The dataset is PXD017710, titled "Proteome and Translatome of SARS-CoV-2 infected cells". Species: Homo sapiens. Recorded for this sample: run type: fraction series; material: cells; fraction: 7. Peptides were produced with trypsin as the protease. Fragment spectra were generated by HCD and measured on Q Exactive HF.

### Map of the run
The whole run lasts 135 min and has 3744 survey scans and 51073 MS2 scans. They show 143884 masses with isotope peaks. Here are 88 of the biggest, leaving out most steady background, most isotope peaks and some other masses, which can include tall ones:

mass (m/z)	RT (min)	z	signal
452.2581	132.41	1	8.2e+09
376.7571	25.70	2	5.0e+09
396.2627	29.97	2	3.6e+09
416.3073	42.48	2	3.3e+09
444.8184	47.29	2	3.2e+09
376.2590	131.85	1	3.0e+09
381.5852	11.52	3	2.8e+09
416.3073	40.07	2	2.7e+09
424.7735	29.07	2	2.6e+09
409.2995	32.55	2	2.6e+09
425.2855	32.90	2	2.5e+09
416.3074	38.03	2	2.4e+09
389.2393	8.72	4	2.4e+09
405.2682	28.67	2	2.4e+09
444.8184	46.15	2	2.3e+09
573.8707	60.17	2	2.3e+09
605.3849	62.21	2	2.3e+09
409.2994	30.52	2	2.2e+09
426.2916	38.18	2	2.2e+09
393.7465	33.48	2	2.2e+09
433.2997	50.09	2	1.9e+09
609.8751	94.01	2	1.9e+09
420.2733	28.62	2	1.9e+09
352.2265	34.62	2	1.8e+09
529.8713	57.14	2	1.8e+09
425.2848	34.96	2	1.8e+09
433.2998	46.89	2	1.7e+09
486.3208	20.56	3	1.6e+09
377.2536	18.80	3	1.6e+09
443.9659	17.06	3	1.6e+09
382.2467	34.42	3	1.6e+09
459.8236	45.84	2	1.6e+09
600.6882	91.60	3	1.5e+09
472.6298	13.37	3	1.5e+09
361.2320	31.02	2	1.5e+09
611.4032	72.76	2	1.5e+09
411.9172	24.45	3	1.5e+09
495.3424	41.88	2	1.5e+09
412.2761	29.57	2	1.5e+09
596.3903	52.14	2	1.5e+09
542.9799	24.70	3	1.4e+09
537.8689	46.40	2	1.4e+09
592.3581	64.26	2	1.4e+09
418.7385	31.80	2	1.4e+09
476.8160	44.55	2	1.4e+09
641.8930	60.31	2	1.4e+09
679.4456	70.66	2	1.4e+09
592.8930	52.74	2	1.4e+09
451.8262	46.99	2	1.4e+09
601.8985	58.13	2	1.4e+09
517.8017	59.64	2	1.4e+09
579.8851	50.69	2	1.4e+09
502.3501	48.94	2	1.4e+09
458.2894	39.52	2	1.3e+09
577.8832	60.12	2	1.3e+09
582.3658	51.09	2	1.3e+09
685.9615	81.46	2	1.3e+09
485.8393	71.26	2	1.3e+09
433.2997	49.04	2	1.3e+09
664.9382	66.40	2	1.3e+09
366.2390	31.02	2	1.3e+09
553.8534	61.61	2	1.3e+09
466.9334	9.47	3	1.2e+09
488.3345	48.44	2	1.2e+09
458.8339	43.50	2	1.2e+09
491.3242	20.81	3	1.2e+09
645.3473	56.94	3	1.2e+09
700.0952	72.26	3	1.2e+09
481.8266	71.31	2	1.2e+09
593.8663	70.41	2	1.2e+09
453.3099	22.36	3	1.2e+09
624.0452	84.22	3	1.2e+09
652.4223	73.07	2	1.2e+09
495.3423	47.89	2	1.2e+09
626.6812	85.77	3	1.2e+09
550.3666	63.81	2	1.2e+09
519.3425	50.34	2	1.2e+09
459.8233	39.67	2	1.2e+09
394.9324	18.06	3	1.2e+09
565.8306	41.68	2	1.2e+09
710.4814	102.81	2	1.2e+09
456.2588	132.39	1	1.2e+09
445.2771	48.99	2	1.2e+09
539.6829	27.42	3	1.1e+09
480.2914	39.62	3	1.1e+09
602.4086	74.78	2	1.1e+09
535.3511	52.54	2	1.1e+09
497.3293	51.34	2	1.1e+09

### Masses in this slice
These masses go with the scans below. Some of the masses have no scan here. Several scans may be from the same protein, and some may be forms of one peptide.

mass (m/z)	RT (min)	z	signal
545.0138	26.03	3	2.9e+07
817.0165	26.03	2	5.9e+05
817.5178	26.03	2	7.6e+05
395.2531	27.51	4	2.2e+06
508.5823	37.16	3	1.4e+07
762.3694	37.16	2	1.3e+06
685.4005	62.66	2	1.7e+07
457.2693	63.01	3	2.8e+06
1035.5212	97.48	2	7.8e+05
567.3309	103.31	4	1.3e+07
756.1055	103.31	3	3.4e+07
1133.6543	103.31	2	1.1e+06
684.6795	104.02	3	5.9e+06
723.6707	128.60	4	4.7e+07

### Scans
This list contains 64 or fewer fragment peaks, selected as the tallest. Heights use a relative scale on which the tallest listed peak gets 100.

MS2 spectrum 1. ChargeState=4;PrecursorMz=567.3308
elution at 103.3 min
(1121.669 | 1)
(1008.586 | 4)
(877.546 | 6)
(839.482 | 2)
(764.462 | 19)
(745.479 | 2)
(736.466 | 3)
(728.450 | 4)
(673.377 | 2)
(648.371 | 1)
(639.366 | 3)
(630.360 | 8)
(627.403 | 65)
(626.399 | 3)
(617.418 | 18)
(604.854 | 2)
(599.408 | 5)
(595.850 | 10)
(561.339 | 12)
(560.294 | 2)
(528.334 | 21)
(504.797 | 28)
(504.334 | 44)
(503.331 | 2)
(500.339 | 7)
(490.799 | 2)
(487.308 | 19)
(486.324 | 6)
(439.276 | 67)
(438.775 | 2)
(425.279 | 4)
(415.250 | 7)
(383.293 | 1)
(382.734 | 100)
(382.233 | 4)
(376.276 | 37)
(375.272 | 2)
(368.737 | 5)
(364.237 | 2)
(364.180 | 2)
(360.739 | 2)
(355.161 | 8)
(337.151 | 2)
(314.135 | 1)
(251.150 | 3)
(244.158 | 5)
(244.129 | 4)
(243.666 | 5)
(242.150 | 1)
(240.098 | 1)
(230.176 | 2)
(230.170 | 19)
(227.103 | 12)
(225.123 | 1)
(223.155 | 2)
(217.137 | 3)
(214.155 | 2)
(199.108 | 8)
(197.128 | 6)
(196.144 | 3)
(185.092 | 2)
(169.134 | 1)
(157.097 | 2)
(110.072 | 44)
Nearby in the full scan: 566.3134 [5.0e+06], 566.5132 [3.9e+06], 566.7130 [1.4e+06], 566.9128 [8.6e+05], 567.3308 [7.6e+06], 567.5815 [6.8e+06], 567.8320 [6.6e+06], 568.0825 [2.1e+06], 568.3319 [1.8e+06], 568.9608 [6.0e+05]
Candidates:
1. [+229.1629]-ANIVHLMLSSPEQIQK[+229.1629] - 0.99
Source protein: Exportin-2 (CSE1L, P55060)
Explained peaks:
b5^2+	382.734
b6^2+	439.276
b4	627.403
y2	504.334
H immonium	110.072
y1	376.276
b7^2+	504.797
b3	528.334
tag ion	230.170
b5	764.462
y2-NH3	487.308
y3	617.418
int PE	227.103
b8^2+	561.339
b9-H2O^2+	595.850
int PEQ	355.161
int PE-CO	199.108
b2	415.250
a3	500.339
b6	877.546
y2-H2O	486.324
y2-NH3^2+	244.158
y3-H2O	599.408
y4-NH3	728.450
b7	1008.586
int HL	251.150
b10-H2O^2+	639.366
a5	736.466
y4	745.479
int HL-CO	223.155
b9^2+	604.854
int PEQ-H2O	337.151
int SP	185.092
int SP-CO	157.097
int QI-CO	214.155
b10^2+	648.371
int QI	242.150
b8	1121.669
int SPE	314.135

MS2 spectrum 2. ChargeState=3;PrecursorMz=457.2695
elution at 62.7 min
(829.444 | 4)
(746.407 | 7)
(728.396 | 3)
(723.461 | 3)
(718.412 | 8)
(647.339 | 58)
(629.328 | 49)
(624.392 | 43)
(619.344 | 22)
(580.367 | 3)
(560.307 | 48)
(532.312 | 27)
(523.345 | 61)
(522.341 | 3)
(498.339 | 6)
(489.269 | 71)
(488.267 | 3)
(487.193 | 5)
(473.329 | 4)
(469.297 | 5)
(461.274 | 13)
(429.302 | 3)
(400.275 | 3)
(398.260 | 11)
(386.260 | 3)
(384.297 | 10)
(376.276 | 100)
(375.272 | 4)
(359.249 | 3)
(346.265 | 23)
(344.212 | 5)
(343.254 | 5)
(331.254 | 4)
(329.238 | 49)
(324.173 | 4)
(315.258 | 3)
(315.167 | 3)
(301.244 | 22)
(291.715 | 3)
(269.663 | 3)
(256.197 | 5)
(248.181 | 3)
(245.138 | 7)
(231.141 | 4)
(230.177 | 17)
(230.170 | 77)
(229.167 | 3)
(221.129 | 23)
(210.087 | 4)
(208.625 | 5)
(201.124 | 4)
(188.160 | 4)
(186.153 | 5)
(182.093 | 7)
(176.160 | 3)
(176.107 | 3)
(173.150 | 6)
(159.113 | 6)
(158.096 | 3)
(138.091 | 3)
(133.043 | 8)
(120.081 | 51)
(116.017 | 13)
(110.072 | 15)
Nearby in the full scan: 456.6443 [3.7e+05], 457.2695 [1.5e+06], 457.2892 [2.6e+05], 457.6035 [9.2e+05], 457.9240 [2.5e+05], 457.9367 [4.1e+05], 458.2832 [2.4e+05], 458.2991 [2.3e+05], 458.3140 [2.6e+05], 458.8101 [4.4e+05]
Candidates:
1. [+229.1629]-VC[+57.0215]ASVTFK[+229.1629] - 0.99
Source protein: Exportin-2 (CSE1L, P55060)
Explained peaks:
y1	376.276
tag ion	230.170
b2	489.269
y2	523.345
b4	647.339
F immonium	120.081
b1	329.238
b4-H2O	629.328
b3	560.307
y3	624.392
a3	532.312
a4	619.344
a1	301.244
a2	461.274
a5	718.412
C(cam) immonium	133.043
b5	746.407
int VT	201.124
b6-H2O	829.444
b5-H2O	728.396
y1-NH3	359.249
y4	723.461

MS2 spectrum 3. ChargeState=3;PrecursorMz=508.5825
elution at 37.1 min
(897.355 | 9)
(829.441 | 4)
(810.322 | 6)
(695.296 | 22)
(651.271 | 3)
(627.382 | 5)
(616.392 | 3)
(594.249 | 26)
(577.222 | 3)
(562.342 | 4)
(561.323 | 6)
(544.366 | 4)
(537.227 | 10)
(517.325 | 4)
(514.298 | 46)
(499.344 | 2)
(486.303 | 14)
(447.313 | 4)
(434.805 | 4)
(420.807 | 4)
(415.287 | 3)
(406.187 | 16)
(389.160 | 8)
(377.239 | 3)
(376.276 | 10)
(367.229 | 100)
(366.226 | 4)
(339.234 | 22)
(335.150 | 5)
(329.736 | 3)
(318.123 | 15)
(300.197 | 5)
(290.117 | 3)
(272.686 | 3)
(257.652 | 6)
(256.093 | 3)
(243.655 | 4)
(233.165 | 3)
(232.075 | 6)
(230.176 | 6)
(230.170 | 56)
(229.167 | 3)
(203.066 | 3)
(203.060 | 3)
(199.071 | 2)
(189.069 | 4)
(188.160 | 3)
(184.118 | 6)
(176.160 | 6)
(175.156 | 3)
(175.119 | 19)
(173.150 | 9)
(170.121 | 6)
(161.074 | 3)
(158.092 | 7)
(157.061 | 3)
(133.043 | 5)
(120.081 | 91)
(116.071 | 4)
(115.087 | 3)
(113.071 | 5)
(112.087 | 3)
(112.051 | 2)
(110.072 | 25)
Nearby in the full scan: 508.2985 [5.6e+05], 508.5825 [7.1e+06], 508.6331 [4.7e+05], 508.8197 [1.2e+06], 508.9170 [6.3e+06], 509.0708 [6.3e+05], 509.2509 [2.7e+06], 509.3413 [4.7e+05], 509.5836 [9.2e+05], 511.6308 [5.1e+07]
Candidates:
1. [+229.1629]-HFLSDTGMAC[+57.0215]R - 0.99
Source protein: 5'-nucleotidase domain-containing protein 1 (NT5DC1, Q5TFE4)
Explained peaks:
b1	367.229
F immonium	120.081
tag ion	230.170
b2	514.298
y5	594.249
H immonium	110.072
y6	695.296
a1	339.234
y1	175.119
y3	406.187
y2-NH3	318.123
a2	486.303
y4	537.227
y8	897.355
y3-NH3	389.160
y1-NH3	158.092
int AC[+57.0215]	232.075
b2^2+	257.652
y7	810.322
b1^2+	184.118
y2	335.150
C(cam) immonium	133.043
b3	627.382
int GM	189.069
b5	829.441
int SD	203.066
int GM-CO	161.074
int TGM	290.117
y5-NH3	577.222
R-NH3 immonium	112.087

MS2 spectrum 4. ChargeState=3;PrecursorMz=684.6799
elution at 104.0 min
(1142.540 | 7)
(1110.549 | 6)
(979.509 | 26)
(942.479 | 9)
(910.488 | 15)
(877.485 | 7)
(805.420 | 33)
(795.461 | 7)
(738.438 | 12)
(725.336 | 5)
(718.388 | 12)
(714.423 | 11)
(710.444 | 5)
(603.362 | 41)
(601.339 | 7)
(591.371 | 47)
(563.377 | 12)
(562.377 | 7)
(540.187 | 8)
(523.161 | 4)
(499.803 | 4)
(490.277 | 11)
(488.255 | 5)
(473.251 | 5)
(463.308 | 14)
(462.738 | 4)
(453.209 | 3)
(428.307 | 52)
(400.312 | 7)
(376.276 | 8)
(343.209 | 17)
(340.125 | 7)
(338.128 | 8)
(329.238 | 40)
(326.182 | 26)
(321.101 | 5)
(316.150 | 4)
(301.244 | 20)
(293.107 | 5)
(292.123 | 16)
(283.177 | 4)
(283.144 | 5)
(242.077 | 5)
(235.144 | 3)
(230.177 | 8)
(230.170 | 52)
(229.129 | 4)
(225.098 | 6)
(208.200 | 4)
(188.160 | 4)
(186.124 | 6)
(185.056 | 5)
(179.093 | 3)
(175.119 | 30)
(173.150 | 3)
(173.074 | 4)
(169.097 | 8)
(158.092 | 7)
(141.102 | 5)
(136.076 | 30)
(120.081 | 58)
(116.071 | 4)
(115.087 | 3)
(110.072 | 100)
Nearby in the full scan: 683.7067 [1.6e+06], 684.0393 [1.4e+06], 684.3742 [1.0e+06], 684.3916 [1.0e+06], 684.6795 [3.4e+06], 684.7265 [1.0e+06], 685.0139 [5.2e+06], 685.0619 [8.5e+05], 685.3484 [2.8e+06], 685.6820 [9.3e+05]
Candidates:
1. [+229.1629]-VVYFGDS[-18.0106]MHSDIFPAR - 0.90
Source protein: 5'-nucleotidase domain-containing protein 1 (NT5DC1, Q5TFE4)
Explained peaks:
H immonium	110.072
F immonium	120.081
b2	428.307
tag ion	230.170
b3	591.371
y5	603.362
b1	329.238
y7	805.420
y1	175.119
Y immonium	136.076
y3-NH3	326.182
b7	979.509
a1	301.244
y3	343.209
b6	910.488
y6	718.388
b4	738.438
a3	563.377
y4	490.277
y8	942.479
int PA	169.097
int S[-18.0106]MH	338.128
y1-NH3	158.092
int HSD	340.125
y10	1142.540
b5	795.461
a2	400.312
int HS	225.098
b8	1110.549
y4-NH3	473.251
a4	710.444
b11^2+	725.336
int DS[-18.0106]	185.056
int GDS[-18.0106]	242.077
int PA-CO	141.102
y2-NH3	229.129
y8-H2O^2+	462.738
int SDI	316.150
int HSDI	453.209

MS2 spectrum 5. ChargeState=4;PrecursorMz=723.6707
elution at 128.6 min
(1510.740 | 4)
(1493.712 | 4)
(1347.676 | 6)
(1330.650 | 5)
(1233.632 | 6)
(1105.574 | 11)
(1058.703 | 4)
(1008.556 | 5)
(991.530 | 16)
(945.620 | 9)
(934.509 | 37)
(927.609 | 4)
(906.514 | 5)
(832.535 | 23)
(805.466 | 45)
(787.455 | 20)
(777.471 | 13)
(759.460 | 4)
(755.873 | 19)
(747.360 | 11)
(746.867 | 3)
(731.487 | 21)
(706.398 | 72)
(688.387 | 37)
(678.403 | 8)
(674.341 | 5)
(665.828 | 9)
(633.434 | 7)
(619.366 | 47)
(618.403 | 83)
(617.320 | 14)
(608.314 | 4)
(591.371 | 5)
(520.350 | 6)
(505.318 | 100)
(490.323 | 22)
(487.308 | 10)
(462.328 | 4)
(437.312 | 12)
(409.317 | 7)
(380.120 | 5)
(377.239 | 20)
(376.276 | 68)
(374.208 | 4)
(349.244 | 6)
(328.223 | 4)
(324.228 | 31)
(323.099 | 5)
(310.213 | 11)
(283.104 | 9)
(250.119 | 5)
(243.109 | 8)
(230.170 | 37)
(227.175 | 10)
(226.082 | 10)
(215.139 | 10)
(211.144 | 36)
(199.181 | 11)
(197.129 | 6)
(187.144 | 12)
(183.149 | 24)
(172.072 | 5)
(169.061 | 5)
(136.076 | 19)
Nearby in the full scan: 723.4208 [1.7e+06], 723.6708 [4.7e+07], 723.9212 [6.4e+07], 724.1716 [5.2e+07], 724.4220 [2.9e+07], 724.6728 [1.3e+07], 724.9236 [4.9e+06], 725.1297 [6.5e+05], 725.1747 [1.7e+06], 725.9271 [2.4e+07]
Candidates:
1. [+229.1629]-FLESVEGNQNYPLLLLTLLEK[+229.1629] - 0.99
Source protein: Exportin-2 (CSE1L, P55060)
Explained peaks:
y2	505.318
y3	618.403
b4	706.398
y1	376.276
b3	619.366
b5	805.466
b6	934.509
b4-H2O	688.387
tag ion	230.170
int PL	211.144
int PLL	324.228
int PL-CO	183.149
y5	832.535
b2	490.323
y4	731.487
b5-H2O	787.455
b1	377.239
Y immonium	136.076
b7	991.530
a5	777.471
int LT-CO	187.144
int PLLL	437.312
int LL-CO	199.181
int LLT-H2O	310.213
b8	1105.574
int LT	215.139
y2-H2O	487.308
int LL	227.175
y6	945.620
int NQ	243.109
a4	678.403
b10	1347.676
int LT-H2O	197.129
a1	349.244
b9	1233.632
a3	591.371
int GN	172.072
b10-NH3	1330.650
a6	906.514
b11	1510.740
int LLT	328.223
y7	1058.703
y6-H2O	927.609
a2	462.328
int YPL	374.208
b11-NH3	1493.712

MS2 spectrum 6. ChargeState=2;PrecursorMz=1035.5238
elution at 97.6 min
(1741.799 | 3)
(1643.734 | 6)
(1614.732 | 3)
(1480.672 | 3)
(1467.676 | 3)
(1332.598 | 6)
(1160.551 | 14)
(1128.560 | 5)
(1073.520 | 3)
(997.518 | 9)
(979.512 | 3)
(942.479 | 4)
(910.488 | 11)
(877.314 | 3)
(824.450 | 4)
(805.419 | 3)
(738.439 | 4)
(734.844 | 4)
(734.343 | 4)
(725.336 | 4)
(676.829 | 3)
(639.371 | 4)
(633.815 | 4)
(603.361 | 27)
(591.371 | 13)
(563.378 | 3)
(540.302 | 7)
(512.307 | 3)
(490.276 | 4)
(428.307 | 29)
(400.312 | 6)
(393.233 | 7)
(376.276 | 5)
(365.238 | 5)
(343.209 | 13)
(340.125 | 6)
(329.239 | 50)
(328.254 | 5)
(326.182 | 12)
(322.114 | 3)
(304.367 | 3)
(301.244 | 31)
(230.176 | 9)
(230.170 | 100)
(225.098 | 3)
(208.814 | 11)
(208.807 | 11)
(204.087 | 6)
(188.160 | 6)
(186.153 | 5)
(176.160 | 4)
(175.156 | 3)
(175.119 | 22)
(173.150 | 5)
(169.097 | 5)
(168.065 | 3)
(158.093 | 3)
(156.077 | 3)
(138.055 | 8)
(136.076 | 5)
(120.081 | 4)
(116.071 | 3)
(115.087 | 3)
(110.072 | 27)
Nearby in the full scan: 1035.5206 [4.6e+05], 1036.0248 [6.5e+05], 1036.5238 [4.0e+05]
Compared with scan 4, the neutral mass is about 18.02 Da heavier. The peaks in common include that scan's b4, b6, y1, y3, y4, y5, y7 and y8. Moved by the same mass, divided by the ion's charge: scan 4's b7 to 997.518, b8 to 1128.560, b11^2+ to 734.343, y10 to 1160.551.
Candidates:
1. [+229.1629]-VVYFGDSMHSDIFPAR - 0.99
Source protein: 5'-nucleotidase domain-containing protein 1 (NT5DC1, Q5TFE4)
Explained peaks:
tag ion	230.170
b1	329.239
a1	301.244
b2	428.307
H immonium	110.072
y5	603.361
y1	175.119
y10	1160.551
y3	343.209
b3	591.371
y3-NH3	326.182
b6	910.488
b7	997.518
int HSD	340.125
y12	1332.598
a2	400.312
int PA	169.097
b8	1128.560
Y immonium	136.076
b11^2+ isotope	734.844
y4	490.276
F immonium	120.081
y8	942.479
b4	738.439
b11-H2O^2+	725.336
b11^2+	734.343
y1-NH3	158.093
a3	563.378
y7	805.419
y15	1741.799
b11	1467.676
y9	1073.520
int HSD-H2O	322.114
int HS	225.098
b10^2+	676.829
b7-H2O	979.512

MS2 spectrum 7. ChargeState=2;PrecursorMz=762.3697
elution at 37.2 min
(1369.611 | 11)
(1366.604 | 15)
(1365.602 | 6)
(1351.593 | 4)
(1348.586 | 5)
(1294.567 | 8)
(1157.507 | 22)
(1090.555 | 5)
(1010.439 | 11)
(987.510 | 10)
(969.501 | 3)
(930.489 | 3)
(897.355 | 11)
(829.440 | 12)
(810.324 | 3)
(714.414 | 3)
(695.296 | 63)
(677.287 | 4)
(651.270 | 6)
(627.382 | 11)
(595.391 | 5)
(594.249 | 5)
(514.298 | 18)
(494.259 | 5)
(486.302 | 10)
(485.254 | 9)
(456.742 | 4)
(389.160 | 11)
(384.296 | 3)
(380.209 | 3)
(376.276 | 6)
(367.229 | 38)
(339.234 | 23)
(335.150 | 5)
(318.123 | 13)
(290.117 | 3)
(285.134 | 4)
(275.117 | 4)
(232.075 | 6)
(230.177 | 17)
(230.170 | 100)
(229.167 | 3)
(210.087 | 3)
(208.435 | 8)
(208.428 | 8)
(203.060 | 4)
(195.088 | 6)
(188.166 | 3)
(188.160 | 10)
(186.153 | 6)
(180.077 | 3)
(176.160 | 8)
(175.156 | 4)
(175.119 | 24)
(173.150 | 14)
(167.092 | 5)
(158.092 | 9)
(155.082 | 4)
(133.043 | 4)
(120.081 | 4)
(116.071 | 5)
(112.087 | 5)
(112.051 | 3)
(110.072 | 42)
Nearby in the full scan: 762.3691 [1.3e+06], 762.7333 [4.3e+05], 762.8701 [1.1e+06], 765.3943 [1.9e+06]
Same neutral mass as scan 3, at another charge and at about the same time. The peaks in common include that scan's b3, b5, y1, y2, y5, y6, y7 and y8.
Candidates:
1. [+229.1629]-HFLSDTGMAC[+57.0215]R - 0.99
Source protein: 5'-nucleotidase domain-containing protein 1 (NT5DC1, Q5TFE4)
Explained peaks:
tag ion	230.170
y6	695.296
H immonium	110.072
b1	367.229
y1	175.119
a1	339.234
y10	1157.507
b2	514.298
y2-NH3	318.123
b5	829.440
y8	897.355
y9	1010.439
b3	627.382
y3-NH3	389.160
b7	987.510
a2	486.302
b7-H2O^2+	485.254
y1-NH3	158.092
int AC[+57.0215]	232.075
b7^2+	494.259
R-NH3 immonium	112.087
y5	594.249
y2	335.150
C(cam) immonium	133.043
y6-H2O	677.287
b6-H2O^2+	456.742
F immonium	120.081
y7	810.324
b4	714.414
int TGM	290.117
b7-H2O	969.501
b6	930.489

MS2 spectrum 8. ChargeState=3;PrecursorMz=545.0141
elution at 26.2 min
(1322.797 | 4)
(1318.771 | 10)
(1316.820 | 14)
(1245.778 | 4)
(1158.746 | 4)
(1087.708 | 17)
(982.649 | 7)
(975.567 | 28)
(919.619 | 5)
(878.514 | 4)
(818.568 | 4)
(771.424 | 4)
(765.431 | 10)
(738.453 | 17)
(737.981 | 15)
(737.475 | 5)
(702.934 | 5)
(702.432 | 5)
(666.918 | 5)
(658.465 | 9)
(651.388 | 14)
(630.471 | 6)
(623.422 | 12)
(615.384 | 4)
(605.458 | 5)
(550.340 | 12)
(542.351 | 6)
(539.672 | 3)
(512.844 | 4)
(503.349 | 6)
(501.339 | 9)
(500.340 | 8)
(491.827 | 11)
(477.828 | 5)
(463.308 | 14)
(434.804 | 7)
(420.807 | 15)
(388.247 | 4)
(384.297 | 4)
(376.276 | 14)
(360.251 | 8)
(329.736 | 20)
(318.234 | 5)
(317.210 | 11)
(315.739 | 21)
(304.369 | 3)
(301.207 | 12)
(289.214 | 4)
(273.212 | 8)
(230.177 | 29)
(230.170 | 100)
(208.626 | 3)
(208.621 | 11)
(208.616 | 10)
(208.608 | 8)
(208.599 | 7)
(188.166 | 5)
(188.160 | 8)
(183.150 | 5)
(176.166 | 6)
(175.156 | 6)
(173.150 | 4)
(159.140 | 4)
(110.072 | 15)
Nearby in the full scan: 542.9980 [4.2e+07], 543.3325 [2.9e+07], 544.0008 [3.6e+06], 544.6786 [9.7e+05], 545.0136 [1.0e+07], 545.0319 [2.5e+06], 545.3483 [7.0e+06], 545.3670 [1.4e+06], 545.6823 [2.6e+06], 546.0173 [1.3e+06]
Candidates:
1. [+229.1629]-AK[+229.1629]PLNTSSK[+229.1629] - 0.99
Source protein: 5'-nucleotidase domain-containing protein 1 (NT5DC1, Q5TFE4)
Explained peaks:
tag ion	230.170
y7	975.567
b2^2+	329.736
y4	651.388
y1	376.276
y2	463.308
y3	550.340
b1	301.207
b5^2+	491.827
y5	765.431
b2	658.465
a1	273.212
b5	982.649
b4^2+	434.804
b6^2+	542.351
a2	630.471
y8^2+	666.918
y6	878.514

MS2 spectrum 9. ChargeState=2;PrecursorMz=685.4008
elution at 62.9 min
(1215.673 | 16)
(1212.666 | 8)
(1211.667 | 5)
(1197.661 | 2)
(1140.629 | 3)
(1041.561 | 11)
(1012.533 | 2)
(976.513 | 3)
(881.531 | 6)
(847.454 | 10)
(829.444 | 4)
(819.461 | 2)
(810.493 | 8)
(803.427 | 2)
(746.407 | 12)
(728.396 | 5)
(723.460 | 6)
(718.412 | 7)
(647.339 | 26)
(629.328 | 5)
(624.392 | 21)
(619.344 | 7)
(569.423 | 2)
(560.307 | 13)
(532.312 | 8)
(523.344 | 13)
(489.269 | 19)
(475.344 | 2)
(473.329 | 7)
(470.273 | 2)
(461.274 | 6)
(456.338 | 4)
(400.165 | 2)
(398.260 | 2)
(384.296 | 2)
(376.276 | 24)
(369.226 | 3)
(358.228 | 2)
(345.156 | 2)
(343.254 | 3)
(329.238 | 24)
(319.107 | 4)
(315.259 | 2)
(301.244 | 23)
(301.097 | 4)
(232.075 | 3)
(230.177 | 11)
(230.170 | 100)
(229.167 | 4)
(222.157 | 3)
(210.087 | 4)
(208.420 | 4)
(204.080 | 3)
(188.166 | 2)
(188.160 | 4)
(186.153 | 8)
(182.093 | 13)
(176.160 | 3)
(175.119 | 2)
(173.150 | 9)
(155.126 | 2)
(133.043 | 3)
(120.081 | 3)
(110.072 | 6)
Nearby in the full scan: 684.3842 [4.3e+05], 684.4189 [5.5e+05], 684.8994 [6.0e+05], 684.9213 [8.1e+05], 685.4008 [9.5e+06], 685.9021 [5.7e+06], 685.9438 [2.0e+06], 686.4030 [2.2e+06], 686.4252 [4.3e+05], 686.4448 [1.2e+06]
Same neutral mass as scan 2, at another charge and at about the same time. The peaks in common include scan 2's b2, b3, b4, b5, y1, y2, y3 and y4.
Candidates:
1. [+229.1629]-VC[+57.0215]ASVTFK[+229.1629] - 0.99
Source protein: Exportin-2 (CSE1L, P55060)
Explained peaks:
tag ion	230.170
b4	647.339
y1	376.276
b1	329.238
a1	301.244
y3	624.392
b2	489.269
y2	523.344
b3	560.307
b5	746.407
y7	1041.561
b6	847.454
y5	810.493
a3	532.312
a5	718.412
a4	619.344
y4	723.460
a2	461.274
y6	881.531
b4-H2O	629.328
b5-H2O	728.396
b6-H2O	829.444
int C[+57.0215]AS-H2O	301.097
int C[+57.0215]AS	319.107
int C[+57.0215]A	232.075
int C[+57.0215]A-CO	204.080
F immonium	120.081
C(cam) immonium	133.043
b7-H2O	976.513
a6	819.461

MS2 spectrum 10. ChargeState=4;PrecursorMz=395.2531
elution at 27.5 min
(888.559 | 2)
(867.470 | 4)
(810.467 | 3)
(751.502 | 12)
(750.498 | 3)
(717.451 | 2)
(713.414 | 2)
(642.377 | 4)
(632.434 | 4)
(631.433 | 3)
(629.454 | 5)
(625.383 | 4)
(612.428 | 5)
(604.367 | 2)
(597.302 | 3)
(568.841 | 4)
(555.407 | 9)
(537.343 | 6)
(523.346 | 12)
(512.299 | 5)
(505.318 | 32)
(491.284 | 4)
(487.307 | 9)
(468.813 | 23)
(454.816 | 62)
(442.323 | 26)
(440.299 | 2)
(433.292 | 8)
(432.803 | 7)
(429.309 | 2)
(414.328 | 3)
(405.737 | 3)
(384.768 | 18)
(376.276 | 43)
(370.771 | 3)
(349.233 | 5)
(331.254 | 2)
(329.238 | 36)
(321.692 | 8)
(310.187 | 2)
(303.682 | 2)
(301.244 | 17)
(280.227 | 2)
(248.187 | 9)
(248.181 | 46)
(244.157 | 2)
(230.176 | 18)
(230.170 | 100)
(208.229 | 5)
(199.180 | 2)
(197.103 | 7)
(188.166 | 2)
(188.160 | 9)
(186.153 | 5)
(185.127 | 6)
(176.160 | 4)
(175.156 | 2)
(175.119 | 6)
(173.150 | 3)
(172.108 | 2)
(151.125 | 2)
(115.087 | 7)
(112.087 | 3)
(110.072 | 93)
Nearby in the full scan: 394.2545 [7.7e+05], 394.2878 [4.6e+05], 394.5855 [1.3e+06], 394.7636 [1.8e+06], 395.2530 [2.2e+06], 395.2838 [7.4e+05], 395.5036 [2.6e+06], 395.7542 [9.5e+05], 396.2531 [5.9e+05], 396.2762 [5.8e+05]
Candidates:
1. [+229.1629]-VLLGRPAHEK[+229.1629] - 0.99
Source protein: Iodotyrosine deiodinase 1 (IYD, Q6PHW0)
Explained peaks:
tag ion	230.170
H immonium	110.072
y1	376.276
b1	329.238
y2	505.318
b2	442.323
b7^2+	468.813
b5^2+	384.768
a1	301.244
b5-NH3	751.502
y2-H2O	487.307
b3	555.407
b6^2+	433.292
y3^2+	321.692
b8^2+	537.343
y7^2+	512.299
b4	612.428
y3	642.377
y9^2+	625.383
y8^2+	568.841
y5	810.467
y5^2+	405.737
R-NH3 immonium	112.087
a2	414.328
int LLGR	440.299
y2-H2O^2+	244.157
y4	713.414

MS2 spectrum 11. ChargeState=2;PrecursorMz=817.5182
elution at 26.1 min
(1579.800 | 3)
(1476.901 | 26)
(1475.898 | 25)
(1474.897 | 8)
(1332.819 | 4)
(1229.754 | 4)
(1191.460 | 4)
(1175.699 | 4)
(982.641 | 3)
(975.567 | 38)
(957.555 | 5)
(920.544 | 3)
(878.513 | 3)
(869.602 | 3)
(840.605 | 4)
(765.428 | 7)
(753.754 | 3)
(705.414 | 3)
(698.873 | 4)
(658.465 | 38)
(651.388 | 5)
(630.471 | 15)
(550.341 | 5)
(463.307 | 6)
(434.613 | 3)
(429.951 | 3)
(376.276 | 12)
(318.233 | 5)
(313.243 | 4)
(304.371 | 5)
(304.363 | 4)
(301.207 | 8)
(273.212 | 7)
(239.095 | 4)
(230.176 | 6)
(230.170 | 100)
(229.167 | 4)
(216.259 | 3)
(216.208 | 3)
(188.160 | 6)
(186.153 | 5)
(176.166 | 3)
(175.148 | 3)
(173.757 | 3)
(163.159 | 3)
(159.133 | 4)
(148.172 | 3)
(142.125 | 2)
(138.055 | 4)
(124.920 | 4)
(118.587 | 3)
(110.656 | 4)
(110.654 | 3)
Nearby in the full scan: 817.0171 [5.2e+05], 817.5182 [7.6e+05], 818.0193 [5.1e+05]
Candidates:
1. [+229.1629]-AK[+229.1629]PLNTSSK[+229.1629] selected as M+1 - 0.99
Source protein: 5'-nucleotidase domain-containing protein 1 (NT5DC1, Q5TFE4)
Explained peaks:
tag ion	230.170
y7	975.567
b2	658.465
a2	630.471
y1	376.276
b1	301.207
y5	765.428
a1	273.212
y2	463.307
y3	550.341
y7-H2O	957.555
y4	651.388
y8	1332.819
b5	982.641
y6	878.513

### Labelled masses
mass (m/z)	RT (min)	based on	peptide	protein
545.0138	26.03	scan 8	[+229.1629]-AK[+229.1629]PLNTSSK[+229.1629]	NT5DC1
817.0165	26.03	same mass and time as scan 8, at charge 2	[+229.1629]-AK[+229.1629]PLNTSSK[+229.1629]	NT5DC1
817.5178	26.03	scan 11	[+229.1629]-AK[+229.1629]PLNTSSK[+229.1629] selected as M+1	NT5DC1
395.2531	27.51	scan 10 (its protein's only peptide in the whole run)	[+229.1629]-VLLGRPAHEK[+229.1629]	IYD (rests on one peptide)
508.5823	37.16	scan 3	[+229.1629]-HFLSDTGMAC[+57.0215]R	NT5DC1
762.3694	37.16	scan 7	[+229.1629]-HFLSDTGMAC[+57.0215]R	NT5DC1
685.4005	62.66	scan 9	[+229.1629]-VC[+57.0215]ASVTFK[+229.1629]	CSE1L
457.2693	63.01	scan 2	[+229.1629]-VC[+57.0215]ASVTFK[+229.1629]	CSE1L
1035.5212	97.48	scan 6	[+229.1629]-VVYFGDSMHSDIFPAR	NT5DC1
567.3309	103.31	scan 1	[+229.1629]-ANIVHLMLSSPEQIQK[+229.1629]	CSE1L
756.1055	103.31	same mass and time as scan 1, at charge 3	[+229.1629]-ANIVHLMLSSPEQIQK[+229.1629]	CSE1L
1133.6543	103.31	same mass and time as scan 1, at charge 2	[+229.1629]-ANIVHLMLSSPEQIQK[+229.1629]	CSE1L
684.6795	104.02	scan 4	[+229.1629]-VVYFGDS[-18.0106]MHSDIFPAR	NT5DC1
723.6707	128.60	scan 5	[+229.1629]-FLESVEGNQNYPLLLLTLLEK[+229.1629]	CSE1L

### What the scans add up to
- Scans 1, 2, 5 and 9: 3 peptides of Exportin-2 (CSE1L, P55060). These scans cover residues 32-52, 60-67 and 94-109 of its 971 residues.
- Scans 3, 4, 6, 7, 8 and 11: 3 peptides of 5'-nucleotidase domain-containing protein 1 (NT5DC1, Q5TFE4). These scans cover residues 110-120, 308-323 and 365-373 of its 455 residues.